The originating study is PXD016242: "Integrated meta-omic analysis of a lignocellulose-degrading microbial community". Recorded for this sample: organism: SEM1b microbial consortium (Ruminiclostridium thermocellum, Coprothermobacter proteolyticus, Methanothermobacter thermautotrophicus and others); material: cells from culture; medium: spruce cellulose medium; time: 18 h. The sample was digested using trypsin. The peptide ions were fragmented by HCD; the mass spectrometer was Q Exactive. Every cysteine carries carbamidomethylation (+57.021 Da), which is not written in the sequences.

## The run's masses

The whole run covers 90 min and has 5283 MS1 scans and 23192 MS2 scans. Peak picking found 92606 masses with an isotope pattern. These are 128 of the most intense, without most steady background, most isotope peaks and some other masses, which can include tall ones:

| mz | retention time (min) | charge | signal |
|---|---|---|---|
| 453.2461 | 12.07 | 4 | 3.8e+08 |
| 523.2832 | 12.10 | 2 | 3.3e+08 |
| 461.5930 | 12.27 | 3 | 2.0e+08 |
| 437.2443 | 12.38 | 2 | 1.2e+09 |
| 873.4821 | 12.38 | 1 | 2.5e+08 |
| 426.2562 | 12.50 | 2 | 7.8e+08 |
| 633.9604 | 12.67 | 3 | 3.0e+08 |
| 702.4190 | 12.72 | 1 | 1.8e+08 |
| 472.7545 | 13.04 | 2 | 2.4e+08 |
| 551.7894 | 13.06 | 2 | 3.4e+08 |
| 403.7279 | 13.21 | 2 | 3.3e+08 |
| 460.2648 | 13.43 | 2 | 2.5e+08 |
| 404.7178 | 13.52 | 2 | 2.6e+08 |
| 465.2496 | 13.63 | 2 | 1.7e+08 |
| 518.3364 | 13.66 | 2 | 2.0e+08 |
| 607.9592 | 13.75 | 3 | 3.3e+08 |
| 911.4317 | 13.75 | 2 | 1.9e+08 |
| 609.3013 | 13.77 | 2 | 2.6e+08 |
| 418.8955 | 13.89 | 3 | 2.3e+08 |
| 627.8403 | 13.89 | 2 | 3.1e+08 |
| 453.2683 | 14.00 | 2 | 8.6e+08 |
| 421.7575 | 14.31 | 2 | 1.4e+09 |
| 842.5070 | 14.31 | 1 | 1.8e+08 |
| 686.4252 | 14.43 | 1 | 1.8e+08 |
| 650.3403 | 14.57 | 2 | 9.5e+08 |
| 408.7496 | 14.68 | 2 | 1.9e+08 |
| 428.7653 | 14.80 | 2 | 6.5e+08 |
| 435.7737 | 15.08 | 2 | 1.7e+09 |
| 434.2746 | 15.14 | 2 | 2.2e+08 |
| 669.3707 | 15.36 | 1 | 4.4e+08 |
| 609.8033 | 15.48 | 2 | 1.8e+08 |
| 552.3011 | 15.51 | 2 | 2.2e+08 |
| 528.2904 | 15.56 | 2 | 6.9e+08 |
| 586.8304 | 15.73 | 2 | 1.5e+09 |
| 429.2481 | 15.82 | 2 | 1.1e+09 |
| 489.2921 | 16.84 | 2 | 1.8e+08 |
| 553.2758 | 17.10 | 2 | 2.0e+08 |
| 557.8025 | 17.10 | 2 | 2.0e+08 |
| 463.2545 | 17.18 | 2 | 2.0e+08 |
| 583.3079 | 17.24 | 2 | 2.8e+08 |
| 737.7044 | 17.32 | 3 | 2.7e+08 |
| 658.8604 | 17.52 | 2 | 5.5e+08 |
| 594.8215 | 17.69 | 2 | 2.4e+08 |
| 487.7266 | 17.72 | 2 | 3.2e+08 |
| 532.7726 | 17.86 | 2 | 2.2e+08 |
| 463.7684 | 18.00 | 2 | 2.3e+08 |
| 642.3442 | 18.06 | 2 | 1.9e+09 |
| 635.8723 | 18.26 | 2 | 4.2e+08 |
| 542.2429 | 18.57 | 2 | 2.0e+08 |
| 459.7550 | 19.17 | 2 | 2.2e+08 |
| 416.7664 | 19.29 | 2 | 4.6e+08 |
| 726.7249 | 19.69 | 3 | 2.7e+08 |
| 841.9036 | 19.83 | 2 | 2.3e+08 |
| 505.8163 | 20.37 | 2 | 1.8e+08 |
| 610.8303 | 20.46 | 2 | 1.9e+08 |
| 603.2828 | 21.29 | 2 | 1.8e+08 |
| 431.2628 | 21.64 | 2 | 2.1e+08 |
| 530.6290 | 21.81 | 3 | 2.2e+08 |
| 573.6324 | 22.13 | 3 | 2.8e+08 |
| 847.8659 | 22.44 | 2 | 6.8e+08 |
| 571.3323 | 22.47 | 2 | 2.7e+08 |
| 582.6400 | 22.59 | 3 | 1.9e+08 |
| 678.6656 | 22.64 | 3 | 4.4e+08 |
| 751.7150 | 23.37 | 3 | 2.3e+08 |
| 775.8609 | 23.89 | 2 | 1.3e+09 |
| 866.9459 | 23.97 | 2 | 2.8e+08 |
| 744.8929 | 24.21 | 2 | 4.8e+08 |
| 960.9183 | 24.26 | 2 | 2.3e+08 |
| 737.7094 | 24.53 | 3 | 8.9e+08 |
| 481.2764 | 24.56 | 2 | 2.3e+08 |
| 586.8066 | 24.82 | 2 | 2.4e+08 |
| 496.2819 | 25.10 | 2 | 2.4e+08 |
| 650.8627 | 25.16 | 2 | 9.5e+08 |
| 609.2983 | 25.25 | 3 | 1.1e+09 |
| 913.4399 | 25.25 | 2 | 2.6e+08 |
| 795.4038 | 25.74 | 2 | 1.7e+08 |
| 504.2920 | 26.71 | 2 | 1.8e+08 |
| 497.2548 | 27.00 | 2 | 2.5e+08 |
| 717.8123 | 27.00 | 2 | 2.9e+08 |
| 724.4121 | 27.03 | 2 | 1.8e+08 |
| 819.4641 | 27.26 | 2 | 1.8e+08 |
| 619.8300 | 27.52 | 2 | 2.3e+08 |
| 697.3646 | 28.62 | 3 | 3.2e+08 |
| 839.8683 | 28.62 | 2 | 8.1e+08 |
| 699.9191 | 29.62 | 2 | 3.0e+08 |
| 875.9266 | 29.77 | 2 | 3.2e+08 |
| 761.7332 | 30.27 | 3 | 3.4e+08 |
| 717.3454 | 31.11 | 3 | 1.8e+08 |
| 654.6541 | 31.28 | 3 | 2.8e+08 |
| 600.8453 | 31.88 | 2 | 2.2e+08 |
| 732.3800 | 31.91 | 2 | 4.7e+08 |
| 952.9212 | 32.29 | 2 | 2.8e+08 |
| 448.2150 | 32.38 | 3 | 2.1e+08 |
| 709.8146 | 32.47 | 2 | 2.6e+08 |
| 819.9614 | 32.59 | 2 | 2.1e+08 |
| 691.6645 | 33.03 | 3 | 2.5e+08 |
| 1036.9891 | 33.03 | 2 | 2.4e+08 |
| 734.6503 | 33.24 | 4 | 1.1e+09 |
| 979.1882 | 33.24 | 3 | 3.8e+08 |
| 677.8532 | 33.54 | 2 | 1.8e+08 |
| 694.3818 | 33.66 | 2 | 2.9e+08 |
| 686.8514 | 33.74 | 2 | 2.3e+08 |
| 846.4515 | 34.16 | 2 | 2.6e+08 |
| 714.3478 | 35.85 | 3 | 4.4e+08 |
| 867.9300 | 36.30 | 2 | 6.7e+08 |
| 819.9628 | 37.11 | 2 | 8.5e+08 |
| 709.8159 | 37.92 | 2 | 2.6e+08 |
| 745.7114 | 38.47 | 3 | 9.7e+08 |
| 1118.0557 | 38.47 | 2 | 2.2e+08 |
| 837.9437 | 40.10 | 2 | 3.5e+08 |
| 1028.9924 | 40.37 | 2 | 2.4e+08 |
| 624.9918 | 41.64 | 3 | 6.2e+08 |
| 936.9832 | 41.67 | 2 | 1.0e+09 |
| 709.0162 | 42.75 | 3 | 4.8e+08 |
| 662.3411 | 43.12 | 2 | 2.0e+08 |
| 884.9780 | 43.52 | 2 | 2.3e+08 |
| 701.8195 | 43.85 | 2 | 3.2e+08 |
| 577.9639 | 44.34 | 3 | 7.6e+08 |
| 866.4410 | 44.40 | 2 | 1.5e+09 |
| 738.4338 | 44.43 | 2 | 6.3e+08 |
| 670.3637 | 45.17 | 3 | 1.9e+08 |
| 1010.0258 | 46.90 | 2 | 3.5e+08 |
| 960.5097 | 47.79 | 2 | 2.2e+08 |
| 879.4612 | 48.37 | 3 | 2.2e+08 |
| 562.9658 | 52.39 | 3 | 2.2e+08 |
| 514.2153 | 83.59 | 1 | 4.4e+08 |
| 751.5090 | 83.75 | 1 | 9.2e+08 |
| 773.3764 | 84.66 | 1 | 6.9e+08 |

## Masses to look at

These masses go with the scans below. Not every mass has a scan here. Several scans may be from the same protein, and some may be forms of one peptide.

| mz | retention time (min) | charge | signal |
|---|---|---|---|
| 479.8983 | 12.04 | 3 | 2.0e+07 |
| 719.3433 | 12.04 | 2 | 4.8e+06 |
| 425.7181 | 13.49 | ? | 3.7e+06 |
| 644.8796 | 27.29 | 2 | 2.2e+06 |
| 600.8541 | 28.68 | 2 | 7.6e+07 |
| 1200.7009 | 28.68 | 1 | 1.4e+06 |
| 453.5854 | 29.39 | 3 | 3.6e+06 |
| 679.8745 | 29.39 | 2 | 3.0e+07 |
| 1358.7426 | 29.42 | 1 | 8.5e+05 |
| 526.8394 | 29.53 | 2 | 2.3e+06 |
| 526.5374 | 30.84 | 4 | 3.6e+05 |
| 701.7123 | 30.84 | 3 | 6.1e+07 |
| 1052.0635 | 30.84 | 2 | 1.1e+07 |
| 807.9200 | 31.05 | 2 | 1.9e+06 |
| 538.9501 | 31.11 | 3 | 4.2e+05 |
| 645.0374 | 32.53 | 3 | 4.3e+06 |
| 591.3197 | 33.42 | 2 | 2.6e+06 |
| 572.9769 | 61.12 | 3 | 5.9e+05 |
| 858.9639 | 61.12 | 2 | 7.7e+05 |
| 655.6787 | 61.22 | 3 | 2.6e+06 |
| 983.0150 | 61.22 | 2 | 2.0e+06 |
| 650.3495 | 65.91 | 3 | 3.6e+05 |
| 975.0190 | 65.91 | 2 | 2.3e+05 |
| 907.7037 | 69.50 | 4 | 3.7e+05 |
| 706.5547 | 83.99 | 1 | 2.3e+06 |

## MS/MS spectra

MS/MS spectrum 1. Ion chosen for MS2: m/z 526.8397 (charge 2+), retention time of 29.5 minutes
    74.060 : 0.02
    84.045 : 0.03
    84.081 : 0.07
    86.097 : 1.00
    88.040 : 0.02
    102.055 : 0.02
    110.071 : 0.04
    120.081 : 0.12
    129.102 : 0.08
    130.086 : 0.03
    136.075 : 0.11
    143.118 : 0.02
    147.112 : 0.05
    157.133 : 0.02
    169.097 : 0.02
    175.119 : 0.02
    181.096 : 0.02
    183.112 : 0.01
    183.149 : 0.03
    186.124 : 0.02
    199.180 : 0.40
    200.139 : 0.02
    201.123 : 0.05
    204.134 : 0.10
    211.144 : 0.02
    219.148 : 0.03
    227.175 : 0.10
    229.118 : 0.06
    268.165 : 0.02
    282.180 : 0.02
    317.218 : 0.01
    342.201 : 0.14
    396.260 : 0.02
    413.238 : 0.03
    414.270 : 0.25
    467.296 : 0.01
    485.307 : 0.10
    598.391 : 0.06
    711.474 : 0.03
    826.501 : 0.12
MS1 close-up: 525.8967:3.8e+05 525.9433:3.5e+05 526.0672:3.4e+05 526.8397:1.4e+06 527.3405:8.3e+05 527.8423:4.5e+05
Labelled peaks:
y1: 147.11
y2: 204.13
y3: 317.22
y4: 414.27
y5: 485.31
y6: 598.39
y7: 711.47
y8: 826.50
b2: 227.18
b3: 342.20
y1-18: 129.10
y1-17: 130.09
y2-18: 186.12
y4-18: 396.26
a2: 199.18
internal-AP: 169.10
internal-PI-28: 183.15
internal-ID-28: 201.12
internal-PI: 211.14
internal-ID: 229.12
internal-PIG: 268.17
internal-IAP: 282.18
internal-DLIA: 413.24
K-17 immonium: 84.08
L/I immonium: 86.10
D immonium: 88.04
Leading candidate: LIDLIAPIGK [very low, 35%]; alternatively IIDLIAPIGK [very low, 30%]; alternatively IIDIIAPIGK [very low, 30%]

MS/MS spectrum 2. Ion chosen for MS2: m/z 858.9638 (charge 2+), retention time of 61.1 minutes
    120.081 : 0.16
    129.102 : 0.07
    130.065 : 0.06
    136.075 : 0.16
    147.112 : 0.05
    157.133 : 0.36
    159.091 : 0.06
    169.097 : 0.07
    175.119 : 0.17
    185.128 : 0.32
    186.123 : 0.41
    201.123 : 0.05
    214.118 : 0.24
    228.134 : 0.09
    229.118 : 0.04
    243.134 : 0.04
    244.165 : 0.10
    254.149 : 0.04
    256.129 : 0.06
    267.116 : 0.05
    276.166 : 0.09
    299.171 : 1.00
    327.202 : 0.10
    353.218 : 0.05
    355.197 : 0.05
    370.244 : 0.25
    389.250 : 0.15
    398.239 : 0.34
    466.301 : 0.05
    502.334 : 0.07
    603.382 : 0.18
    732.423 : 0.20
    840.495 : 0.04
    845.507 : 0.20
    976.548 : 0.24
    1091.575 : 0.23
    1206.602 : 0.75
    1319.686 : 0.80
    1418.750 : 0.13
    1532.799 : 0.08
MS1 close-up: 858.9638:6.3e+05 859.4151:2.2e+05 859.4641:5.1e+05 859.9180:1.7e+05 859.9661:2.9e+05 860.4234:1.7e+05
Labelled peaks:
y1: 175.12
y2: 276.17
y3: 389.25
y4: 502.33
y5: 603.38
y6: 732.42
y7: 845.51
y8: 976.55
y9: 1091.58
y10: 1206.60
y11: 1319.69
y12: 1418.75
y13: 1532.80
b2: 185.13
b3: 299.17
b4: 398.24
a2: 157.13
a4: 370.24
internal-NV-28: 186.12
internal-ID-28: 201.12
internal-NV: 214.12
internal-IN: 228.13
internal-ID: 229.12
internal-LE: 243.13
internal-INV: 327.20
Leading candidate: AINVIDDMLETIITR [high, 99%]

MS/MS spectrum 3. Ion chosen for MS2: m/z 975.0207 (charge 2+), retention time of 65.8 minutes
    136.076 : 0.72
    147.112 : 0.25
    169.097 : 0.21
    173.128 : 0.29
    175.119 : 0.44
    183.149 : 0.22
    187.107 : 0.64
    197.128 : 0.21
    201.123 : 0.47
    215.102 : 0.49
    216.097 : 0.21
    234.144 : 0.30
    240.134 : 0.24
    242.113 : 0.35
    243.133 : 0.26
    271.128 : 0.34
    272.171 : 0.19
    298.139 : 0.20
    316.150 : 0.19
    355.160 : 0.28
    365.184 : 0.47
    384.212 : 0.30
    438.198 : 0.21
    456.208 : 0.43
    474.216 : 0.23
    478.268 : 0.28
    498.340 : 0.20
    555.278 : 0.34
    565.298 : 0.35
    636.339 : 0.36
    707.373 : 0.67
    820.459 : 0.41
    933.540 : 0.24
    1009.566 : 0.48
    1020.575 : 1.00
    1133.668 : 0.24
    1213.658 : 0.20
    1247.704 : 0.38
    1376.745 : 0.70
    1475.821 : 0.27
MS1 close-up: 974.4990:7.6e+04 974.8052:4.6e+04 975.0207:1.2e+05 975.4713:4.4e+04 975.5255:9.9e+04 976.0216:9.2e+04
Labelled peaks:
y1: 147.11
y2: 234.14
y3: 365.18
y4: 478.27
y5: 565.30
y6: 636.34
y7: 707.37
y8: 820.46
y9: 933.54
y10: 1020.58
y11: 1133.67
y12: 1247.70
y13: 1376.75
y14: 1475.82
b2: 215.10
b3: 316.15
b5: 474.22
b3-18: 298.14
b4-18: 355.16
b5-18: 456.21
b6-18: 555.28
a2: 187.11
internal-VT-28: 173.13
internal-VT: 201.12
Leading candidate: DVTGTVENISLIAASIMSK [high, 99%]

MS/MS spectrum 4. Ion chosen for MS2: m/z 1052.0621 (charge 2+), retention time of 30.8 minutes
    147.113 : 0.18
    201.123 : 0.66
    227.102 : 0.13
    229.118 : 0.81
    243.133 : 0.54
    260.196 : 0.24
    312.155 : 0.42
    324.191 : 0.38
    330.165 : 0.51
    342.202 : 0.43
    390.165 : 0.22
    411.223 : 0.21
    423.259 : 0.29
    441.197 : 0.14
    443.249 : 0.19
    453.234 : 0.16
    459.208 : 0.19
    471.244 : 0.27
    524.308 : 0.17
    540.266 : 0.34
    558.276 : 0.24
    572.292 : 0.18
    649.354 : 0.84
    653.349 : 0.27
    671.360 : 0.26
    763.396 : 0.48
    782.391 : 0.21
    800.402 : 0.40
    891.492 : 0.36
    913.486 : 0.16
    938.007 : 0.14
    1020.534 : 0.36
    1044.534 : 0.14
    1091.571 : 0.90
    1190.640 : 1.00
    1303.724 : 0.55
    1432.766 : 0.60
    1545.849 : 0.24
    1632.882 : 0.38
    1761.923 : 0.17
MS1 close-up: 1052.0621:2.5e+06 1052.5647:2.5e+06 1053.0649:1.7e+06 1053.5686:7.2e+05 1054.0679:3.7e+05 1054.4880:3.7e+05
Labelled peaks:
y1: 147.11
y2: 260.20
y3: 423.26
y5: 649.35
y6: 763.40
y7: 891.49
y8: 1020.53
y9: 1091.57
y10: 1190.64
y11: 1303.72
y12: 1432.77
y13: 1545.85
y14: 1632.88
y15: 1761.92
y16^2+: 938.01
b2: 229.12
b3: 342.20
b4: 471.24
b5: 558.28
b6: 671.36
b7: 800.40
b8: 913.49
b3-18: 324.19
b4-18: 453.23
b5-18: 540.27
b6-18: 653.35
b7-18: 782.39
a2: 201.12
a4: 443.25
internal-PE: 227.10
internal-LE: 243.13
internal-LES-18: 312.16
internal-LES: 330.17
internal-PEY: 390.17
internal-ESLE: 459.21
Leading candidate: EVLESLEIVAEKNPEYLK [high, 99%]

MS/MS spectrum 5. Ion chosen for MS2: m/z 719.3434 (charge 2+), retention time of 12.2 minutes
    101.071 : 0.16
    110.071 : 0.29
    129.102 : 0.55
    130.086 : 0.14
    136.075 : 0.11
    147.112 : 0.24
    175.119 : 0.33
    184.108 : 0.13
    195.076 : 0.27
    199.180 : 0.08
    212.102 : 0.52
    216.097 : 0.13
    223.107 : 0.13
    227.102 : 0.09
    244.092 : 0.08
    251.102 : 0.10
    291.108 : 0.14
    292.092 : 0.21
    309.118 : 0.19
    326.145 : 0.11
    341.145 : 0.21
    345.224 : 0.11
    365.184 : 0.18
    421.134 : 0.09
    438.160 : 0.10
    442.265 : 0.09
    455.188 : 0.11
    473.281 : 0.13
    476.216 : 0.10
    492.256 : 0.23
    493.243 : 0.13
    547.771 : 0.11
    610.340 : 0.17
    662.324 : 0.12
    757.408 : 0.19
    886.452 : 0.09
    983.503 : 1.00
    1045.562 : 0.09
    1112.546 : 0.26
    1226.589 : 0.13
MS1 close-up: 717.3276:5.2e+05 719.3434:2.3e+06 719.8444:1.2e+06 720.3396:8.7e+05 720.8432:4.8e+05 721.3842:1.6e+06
Labelled peaks:
y1: 175.12
y3: 345.22
y4: 473.28
y5: 610.34
y6: 757.41
y7: 886.45
y8: 983.50
y8^2+: 492.26
y9: 1112.55
y10: 1226.59
y11^2+: 662.32
b2: 212.10
b3: 326.15
b4: 455.19
y9-18^2+: 547.77
b2-17: 195.08
b3-17: 309.12
b4-17: 438.16
a2: 184.11
internal-NE-28: 216.10
internal-EP: 227.10
internal-NE: 244.09
internal-PNE: 341.15
Q immonium: 101.07
H immonium: 110.07
Leading candidate: NPNEPEFHQAVR [fairly high, 90%]

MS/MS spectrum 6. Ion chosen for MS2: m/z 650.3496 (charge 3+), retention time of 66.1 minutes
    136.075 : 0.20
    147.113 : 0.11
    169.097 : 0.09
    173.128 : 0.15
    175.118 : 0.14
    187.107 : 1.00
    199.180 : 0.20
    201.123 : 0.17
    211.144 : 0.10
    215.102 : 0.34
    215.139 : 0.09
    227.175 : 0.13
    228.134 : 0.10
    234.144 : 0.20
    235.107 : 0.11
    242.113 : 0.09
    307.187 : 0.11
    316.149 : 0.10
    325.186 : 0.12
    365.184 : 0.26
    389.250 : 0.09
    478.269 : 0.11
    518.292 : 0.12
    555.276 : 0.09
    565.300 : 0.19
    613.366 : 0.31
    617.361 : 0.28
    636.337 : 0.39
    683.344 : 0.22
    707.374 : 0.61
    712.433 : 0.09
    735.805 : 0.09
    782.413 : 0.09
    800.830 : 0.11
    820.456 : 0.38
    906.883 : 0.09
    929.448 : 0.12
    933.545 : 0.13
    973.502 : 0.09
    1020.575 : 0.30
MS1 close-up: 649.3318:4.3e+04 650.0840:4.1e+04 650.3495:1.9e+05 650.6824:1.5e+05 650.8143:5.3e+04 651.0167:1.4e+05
The same neutral mass as scan 3, at another charge and at about the same time. Recurring here: scan 3's y3, y4, y5, y6, y7, y8, y9 and y10.
Labelled peaks:
y1: 147.11
y2: 234.14
y3: 365.18
y4: 478.27
y5: 565.30
y6: 636.34
y7: 707.37
y8: 820.46
y9: 933.55
y10: 1020.58
b2: 215.10
b3: 316.15
b9: 929.45
b6-18: 555.28
a2: 187.11
internal-VT-28: 173.13
internal-LI-28: 199.18
internal-VT: 201.12
internal-LI: 227.18
internal-NI: 228.13
Leading candidate: DVTGTVENISLIAASIMSK [high, 99%]

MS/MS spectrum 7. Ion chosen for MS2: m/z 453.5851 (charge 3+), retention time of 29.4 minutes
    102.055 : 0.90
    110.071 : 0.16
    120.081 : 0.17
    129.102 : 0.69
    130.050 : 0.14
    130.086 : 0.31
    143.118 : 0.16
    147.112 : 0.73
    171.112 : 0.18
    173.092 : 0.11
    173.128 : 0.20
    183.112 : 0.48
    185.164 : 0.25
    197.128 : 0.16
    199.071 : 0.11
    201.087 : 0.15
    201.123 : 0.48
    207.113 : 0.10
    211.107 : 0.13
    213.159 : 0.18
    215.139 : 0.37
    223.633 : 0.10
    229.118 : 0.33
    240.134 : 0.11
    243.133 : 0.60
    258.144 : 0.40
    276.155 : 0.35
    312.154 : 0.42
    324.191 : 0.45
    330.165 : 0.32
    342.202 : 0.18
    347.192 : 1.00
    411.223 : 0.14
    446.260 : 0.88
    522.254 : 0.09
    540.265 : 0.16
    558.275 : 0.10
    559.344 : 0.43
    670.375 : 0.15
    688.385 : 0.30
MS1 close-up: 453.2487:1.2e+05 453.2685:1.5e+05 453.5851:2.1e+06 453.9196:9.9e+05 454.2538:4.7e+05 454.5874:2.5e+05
Compared with scan 4, this peptide measures about 744.38 Da lighter. Recurring here: scan 4's b2, b3, b5 and y1. Shifted by that mass: that scan's y8 to 276.16 (y2 here), y9 to 347.19 (y3 here), y10 to 446.26 (y4 here), y11 to 559.34 (y5 here), y12 to 688.39 (y6 here).
Labelled peaks:
y1: 147.11
y2: 276.16
y3: 347.19
y4: 446.26
y4^2+: 223.63
y5: 559.34
y6: 688.39
b2: 229.12
b3: 342.20
b5: 558.28
y1-18: 129.10
y1-17: 130.09
y2-18: 258.14
y3-17: 330.17
y6-18: 670.38
b2-18: 211.11
b3-18: 324.19
b5-18: 540.27
a1: 102.06
a2: 201.12
internal-VA-28: 143.12
internal-VA: 171.11
internal-AE-28: 173.09
internal-VL-28: 185.16
internal-AE: 201.09
internal-VL: 213.16
internal-LE-28: 215.14
internal-LE: 243.13
Leading candidate: EVLESLEIVAEK [high, 99%]

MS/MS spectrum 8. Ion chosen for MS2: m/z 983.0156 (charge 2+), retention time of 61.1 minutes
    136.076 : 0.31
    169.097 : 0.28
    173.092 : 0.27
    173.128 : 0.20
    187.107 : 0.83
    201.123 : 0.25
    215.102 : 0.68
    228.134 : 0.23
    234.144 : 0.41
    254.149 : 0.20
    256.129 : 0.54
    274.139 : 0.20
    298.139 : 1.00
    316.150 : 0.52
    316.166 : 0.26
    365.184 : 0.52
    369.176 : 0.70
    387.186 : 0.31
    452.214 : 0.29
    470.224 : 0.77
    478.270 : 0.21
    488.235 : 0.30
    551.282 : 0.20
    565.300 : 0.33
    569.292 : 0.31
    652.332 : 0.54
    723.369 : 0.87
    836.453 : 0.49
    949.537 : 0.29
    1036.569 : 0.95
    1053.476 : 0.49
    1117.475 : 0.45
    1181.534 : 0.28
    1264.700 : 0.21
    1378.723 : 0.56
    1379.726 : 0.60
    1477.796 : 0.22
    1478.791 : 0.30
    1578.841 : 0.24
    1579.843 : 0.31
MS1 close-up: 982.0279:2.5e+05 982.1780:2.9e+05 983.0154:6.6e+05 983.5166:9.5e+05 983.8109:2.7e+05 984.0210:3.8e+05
Against scan 6, the neutral mass is about 15.99 Da heavier. Shared peaks include scan 6's b2, b3 and y2. Shifted by that mass: that scan's y6 to 652.33, y7 to 723.37, y8 to 836.45, y9 to 949.54, y10 to 1036.57.
Labelled peaks:
y2: 234.14
y6: 652.33
y7: 723.37
y8: 836.45
y9: 949.54
y10: 1036.57
b2: 215.10
b3: 316.15
b3-18: 298.14
a2: 187.11
internal-GTVE: 387.19
Leading candidate: DVTGTVENISLIAASIM(+15.99)SK [fairly high, 90%]

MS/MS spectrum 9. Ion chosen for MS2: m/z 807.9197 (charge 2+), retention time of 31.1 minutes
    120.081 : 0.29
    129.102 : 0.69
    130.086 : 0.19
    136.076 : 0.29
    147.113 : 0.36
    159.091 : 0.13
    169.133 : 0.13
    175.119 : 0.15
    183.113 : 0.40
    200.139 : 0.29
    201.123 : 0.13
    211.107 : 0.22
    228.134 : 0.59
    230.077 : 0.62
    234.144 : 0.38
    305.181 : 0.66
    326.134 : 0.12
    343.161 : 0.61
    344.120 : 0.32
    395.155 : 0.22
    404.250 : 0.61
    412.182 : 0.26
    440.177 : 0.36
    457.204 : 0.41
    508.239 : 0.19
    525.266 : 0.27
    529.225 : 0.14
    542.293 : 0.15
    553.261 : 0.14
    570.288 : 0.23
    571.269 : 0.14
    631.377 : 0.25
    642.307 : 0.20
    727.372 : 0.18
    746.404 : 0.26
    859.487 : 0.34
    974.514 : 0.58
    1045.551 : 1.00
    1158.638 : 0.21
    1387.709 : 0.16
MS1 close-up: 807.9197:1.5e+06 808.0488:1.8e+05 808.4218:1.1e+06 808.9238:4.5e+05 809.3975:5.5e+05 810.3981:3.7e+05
Labelled peaks:
y1: 147.11
y2: 234.14
y3: 305.18
y4: 404.25
y6: 631.38
y7: 746.40
y8: 859.49
y9: 974.51
y10: 1045.55
y11: 1158.64
y13: 1387.71
b2: 228.13
b3: 343.16
b4: 457.20
b5: 570.29
y1-18: 129.10
y1-17: 130.09
b2-17: 211.11
b3-17: 326.13
b4-17: 440.18
b5-17: 553.26
a2: 200.14
a5: 542.29
internal-ND: 230.08
internal-NDN: 344.12
Leading candidate: LNDNLADLDNIVASK [high, 99%]

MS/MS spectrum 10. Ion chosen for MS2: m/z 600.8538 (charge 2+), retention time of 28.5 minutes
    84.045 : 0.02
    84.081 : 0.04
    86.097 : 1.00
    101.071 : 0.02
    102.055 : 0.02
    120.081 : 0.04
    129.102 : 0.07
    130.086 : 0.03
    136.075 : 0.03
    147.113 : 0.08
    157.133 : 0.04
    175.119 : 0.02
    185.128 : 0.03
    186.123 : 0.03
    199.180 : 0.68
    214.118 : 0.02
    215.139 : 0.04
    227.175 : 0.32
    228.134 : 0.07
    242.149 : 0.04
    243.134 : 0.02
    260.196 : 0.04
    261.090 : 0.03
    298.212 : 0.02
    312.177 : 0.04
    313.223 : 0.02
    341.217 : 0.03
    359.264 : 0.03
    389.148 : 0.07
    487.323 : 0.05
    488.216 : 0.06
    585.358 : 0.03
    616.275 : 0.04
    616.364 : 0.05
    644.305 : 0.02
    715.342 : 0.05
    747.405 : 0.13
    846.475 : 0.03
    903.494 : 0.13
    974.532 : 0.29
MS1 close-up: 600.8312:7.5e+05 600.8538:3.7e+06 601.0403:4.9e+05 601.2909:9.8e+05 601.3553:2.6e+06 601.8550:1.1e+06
Labelled peaks:
y1: 147.11
y2: 260.20
y3: 359.26
y4: 487.32
y5: 616.36
y6: 747.41
y7: 846.48
y8: 903.49
y9: 974.53
b2: 227.18
b3: 298.21
y1-18: 129.10
y1-17: 130.09
a2: 199.18
internal-LA-28: 157.13
internal-LA: 185.13
internal-QV: 228.13
internal-LAG: 242.15
internal-ME: 261.09
internal-QVI: 341.22
internal-MEQ: 389.15
internal-VMEQ: 488.22
E-18 immonium: 84.05
K-17 immonium: 84.08
L/I immonium: 86.10
Q immonium: 101.07
E immonium: 102.06
Leading candidate: LLAGVMEQVIK [high, 99%]

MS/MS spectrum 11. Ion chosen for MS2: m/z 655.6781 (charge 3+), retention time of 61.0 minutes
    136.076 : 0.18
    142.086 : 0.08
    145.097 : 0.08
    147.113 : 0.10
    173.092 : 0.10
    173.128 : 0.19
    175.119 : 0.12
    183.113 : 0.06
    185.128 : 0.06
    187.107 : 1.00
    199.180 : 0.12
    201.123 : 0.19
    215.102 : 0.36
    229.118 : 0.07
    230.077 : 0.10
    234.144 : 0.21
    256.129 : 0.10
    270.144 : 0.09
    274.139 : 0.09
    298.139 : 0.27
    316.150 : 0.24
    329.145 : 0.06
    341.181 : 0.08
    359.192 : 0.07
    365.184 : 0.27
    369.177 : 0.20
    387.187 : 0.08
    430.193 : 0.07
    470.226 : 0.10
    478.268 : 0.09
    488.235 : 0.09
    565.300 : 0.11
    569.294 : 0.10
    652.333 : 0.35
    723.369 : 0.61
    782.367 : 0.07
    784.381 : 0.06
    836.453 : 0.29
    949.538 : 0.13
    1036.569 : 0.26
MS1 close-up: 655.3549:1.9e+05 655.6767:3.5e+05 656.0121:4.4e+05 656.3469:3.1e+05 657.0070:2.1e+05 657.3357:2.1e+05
Same neutral mass as scan 8, in a different charge state and at about the same time. Recurring here: scan 8's b2, b3, y2, y6, y7, y8, y9 and y10.
Labelled peaks:
y1: 147.11
y2: 234.14
y6: 652.33
y7: 723.37
y8: 836.45
y9: 949.54
y10: 1036.57
b2: 215.10
b3: 316.15
b3-18: 298.14
a2: 187.11
internal-VT-28: 173.13
internal-VT-18: 183.11
internal-IA: 185.13
internal-VT: 201.12
internal-VE: 229.12
internal-VTGT: 359.19
internal-GTVE: 387.19
Leading candidate: DVTGTVENISLIAASIM(+15.99)SK [high, 98%]

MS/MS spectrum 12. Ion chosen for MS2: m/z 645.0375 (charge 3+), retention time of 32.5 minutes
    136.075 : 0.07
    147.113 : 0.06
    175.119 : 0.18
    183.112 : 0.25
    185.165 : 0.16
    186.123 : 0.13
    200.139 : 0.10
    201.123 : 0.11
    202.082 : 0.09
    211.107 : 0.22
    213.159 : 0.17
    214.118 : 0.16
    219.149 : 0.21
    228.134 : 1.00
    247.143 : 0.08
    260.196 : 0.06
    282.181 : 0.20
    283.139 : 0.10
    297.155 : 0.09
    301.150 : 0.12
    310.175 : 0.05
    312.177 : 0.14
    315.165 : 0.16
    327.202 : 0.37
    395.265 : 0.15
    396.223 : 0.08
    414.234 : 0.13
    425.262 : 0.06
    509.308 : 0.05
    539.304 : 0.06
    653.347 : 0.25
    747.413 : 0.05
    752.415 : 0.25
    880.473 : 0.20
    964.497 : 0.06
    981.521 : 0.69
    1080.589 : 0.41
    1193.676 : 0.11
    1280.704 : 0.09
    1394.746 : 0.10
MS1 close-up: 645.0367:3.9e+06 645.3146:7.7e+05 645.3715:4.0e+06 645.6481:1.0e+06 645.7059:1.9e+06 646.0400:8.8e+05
Labelled peaks:
y1: 175.12
y2: 312.18
y3: 425.26
y4: 539.30
y5: 653.35
y6: 752.42
y7: 880.47
y8: 981.52
y9: 1080.59
y10: 1193.68
y11: 1280.70
y12: 1394.75
y13^2+: 747.41
b2: 228.13
b3: 327.20
y8-17: 964.50
b2-17: 211.11
b3-17: 310.18
a2: 200.14
internal-SL-18: 183.11
internal-VL-28: 185.17
internal-NV-28: 186.12
internal-SL: 201.12
internal-NS: 202.08
internal-VL: 213.16
internal-NV: 214.12
internal-VNS-18: 283.14
internal-NSL-18: 297.16
internal-VNS: 301.15
internal-NSL: 315.17
internal-LVNS: 414.23
Leading candidate: LNVLVNSLVTQVNNLHR [high, 99%]

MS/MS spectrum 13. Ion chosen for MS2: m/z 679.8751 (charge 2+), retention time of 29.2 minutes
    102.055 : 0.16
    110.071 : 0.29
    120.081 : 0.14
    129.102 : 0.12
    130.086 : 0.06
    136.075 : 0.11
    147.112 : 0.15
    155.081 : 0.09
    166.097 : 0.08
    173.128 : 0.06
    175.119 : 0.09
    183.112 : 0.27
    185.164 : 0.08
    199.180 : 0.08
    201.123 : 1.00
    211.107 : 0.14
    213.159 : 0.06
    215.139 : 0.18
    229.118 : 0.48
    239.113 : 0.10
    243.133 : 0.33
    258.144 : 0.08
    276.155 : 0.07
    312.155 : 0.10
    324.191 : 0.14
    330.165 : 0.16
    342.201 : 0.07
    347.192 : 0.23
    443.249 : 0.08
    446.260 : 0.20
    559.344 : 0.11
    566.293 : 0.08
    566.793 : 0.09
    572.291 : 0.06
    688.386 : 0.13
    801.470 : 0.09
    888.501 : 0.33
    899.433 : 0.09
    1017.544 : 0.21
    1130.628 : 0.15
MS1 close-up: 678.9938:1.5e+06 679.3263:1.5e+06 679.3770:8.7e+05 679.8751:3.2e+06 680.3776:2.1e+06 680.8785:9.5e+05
Same neutral mass as scan 7, in a different charge state and at about the same time. Shared peaks include scan 7's b2, b3, y1, y2, y3, y4, y5 and y6.
Labelled peaks:
y1: 147.11
y2: 276.16
y3: 347.19
y4: 446.26
y5: 559.34
y6: 688.39
y7: 801.47
y8: 888.50
y9: 1017.54
y10: 1130.63
b2: 229.12
b3: 342.20
y1-18: 129.10
y1-17: 130.09
y2-18: 258.14
y3-17: 330.17
b2-18: 211.11
b3-18: 324.19
a1: 102.06
a2: 201.12
internal-VL-28: 185.16
internal-VL: 213.16
internal-LE-28: 215.14
internal-LE: 243.13
internal-LESL: 443.25
Leading candidate: EVLESLEIVAEK [high, 99%]

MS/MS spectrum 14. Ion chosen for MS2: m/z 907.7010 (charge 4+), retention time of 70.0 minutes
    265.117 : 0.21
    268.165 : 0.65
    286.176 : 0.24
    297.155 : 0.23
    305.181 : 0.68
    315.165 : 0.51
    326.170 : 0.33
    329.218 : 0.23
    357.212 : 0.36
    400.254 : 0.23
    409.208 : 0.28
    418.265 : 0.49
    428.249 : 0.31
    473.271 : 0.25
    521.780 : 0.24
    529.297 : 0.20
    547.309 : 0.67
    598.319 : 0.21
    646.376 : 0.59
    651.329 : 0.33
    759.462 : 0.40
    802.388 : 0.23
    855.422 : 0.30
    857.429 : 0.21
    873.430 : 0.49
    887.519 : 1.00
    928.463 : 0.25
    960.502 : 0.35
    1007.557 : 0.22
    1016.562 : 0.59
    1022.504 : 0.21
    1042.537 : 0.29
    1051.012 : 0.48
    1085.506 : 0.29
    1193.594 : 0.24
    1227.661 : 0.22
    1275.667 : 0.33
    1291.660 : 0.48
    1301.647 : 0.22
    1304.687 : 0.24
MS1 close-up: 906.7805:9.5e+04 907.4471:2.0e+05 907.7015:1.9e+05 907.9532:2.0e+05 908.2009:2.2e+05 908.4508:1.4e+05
Labelled peaks: none
Leading candidate: unknown

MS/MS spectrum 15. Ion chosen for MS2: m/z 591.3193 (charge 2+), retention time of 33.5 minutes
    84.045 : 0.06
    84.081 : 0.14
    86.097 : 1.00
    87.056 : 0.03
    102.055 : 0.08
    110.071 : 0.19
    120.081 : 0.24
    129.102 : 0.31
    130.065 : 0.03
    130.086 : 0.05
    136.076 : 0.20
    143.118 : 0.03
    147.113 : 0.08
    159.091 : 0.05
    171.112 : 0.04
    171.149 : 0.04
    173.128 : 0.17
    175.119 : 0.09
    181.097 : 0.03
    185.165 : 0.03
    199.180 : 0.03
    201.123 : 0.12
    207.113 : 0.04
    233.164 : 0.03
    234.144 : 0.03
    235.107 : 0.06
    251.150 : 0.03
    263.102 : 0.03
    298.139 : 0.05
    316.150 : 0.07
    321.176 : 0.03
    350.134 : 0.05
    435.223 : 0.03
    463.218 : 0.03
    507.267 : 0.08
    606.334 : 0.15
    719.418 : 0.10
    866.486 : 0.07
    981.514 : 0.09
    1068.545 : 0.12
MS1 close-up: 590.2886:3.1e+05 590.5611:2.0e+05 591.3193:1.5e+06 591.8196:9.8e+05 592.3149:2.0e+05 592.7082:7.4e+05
Labelled peaks:
y1: 175.12
y4: 507.27
y5: 606.33
y6: 719.42
y7: 866.49
y8: 981.51
y9: 1068.55
b2: 201.12
b3: 316.15
b4: 463.22
b3-18: 298.14
a2: 173.13
a4: 435.22
internal-DF-28: 235.11
internal-DF: 263.10
internal-SDF: 350.13
L/I immonium: 86.10
N immonium: 87.06
F immonium: 120.08
Leading candidate: ISDFLVNFAR [high, 99%]

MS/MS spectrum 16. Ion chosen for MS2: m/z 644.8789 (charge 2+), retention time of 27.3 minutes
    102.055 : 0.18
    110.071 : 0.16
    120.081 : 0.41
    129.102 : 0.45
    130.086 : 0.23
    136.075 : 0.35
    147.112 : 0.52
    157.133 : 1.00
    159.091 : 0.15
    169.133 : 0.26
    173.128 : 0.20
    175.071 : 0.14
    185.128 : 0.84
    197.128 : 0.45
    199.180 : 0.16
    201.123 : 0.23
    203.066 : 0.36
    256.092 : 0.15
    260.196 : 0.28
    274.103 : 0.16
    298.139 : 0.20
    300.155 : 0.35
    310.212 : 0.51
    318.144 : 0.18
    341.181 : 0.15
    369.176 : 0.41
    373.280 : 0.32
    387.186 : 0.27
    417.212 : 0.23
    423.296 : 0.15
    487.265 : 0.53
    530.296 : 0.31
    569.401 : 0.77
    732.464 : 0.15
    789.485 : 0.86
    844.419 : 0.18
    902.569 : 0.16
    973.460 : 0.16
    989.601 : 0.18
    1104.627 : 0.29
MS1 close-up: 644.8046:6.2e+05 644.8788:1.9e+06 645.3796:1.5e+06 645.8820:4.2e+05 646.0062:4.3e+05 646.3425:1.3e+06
Labelled peaks:
y1: 147.11
y2: 260.20
y3: 373.28
y5: 569.40
y6: 732.46
y7: 789.49
y8: 902.57
y9: 989.60
y10: 1104.63
b2: 185.13
b3: 300.16
b4: 387.19
y1-18: 129.10
y1-17: 130.09
b4-18: 369.18
a2: 157.13
internal-PV-28: 169.13
internal-SI-28: 173.13
internal-DS-28: 175.07
internal-PV: 197.13
internal-SI: 201.12
internal-DS: 203.07
internal-ADS-18: 256.09
internal-ADS: 274.10
internal-PVI: 310.21
internal-GYP: 318.14
internal-GYPV: 417.21
internal-PVII: 423.30
Y immonium: 136.08
Leading candidate: IADSIGYPVIIK [high, 99%]

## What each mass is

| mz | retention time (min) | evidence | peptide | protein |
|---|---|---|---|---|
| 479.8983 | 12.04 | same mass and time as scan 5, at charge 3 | NPNEPEFHQAVR | Glutamate dehydrogenase (A3DCD3) |
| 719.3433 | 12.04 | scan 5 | NPNEPEFHQAVR | Glutamate dehydrogenase (A3DCD3) |
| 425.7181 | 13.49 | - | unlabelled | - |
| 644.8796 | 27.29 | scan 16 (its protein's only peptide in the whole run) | IADSIGYPVIIK | pycA (rests on one peptide) |
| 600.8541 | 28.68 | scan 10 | LLAGVMEQVIK | Glutamate dehydrogenase (A3DCD3) |
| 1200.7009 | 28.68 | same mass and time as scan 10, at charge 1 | LLAGVMEQVIK | Glutamate dehydrogenase (A3DCD3) |
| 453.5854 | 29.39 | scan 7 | EVLESLEIVAEK | Glutamate dehydrogenase (A3DCD3) |
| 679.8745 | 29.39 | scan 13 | EVLESLEIVAEK | Glutamate dehydrogenase (A3DCD3) |
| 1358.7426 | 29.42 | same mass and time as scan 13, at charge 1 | EVLESLEIVAEK | Glutamate dehydrogenase (A3DCD3) |
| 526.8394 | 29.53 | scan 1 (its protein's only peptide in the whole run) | LIDLIAPIGK (I or L uncertain) | rho (rests on one peptide) |
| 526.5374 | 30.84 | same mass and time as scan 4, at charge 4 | EVLESLEIVAEKNPEYLK | Glutamate dehydrogenase (A3DCD3) |
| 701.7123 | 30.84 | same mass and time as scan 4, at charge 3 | EVLESLEIVAEKNPEYLK | Glutamate dehydrogenase (A3DCD3) |
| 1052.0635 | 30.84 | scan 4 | EVLESLEIVAEKNPEYLK | Glutamate dehydrogenase (A3DCD3) |
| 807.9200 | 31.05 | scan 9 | LNDNLADLDNIVASK | flgK |
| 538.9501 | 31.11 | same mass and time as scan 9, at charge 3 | LNDNLADLDNIVASK | flgK |
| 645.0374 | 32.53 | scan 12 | LNVLVNSLVTQVNNLHR | flgK |
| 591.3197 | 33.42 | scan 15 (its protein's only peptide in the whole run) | ISDFLVNFAR | Cytosol non-specific dipeptidase (A3DK65) (rests on one peptide) |
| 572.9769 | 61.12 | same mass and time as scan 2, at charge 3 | AINVIDDMLETIITR | flgK |
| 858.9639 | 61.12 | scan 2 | AINVIDDMLETIITR | flgK |
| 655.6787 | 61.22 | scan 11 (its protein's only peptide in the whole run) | DVTGTVENISLIAASIM(+15.99)SK | pdp (rests on one peptide) |
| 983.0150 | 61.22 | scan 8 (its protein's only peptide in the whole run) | DVTGTVENISLIAASIM(+15.99)SK | pdp (rests on one peptide) |
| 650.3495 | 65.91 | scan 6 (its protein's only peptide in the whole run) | DVTGTVENISLIAASIMSK | pdp (rests on one peptide) |
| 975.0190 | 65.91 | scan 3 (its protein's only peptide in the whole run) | DVTGTVENISLIAASIMSK | pdp (rests on one peptide) |
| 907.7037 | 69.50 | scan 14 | unlabelled | - |
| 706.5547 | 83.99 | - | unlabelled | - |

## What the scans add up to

- Scans 2, 9 and 12: 3 peptides of Flagellar hook-associated protein 1 (flgK, A3DHL7, Acetivibrio thermocellus). These scans cover residues 312-328, 360-374 and 469-483 of its 489 residues.
- Scans 4, 5, 7, 10 and 13: 4 peptides of Glutamate dehydrogenase (Cthe_0374, A3DCD3, Acetivibrio thermocellus). These scans cover residues 3-13 and 15-44 of its 444 residues.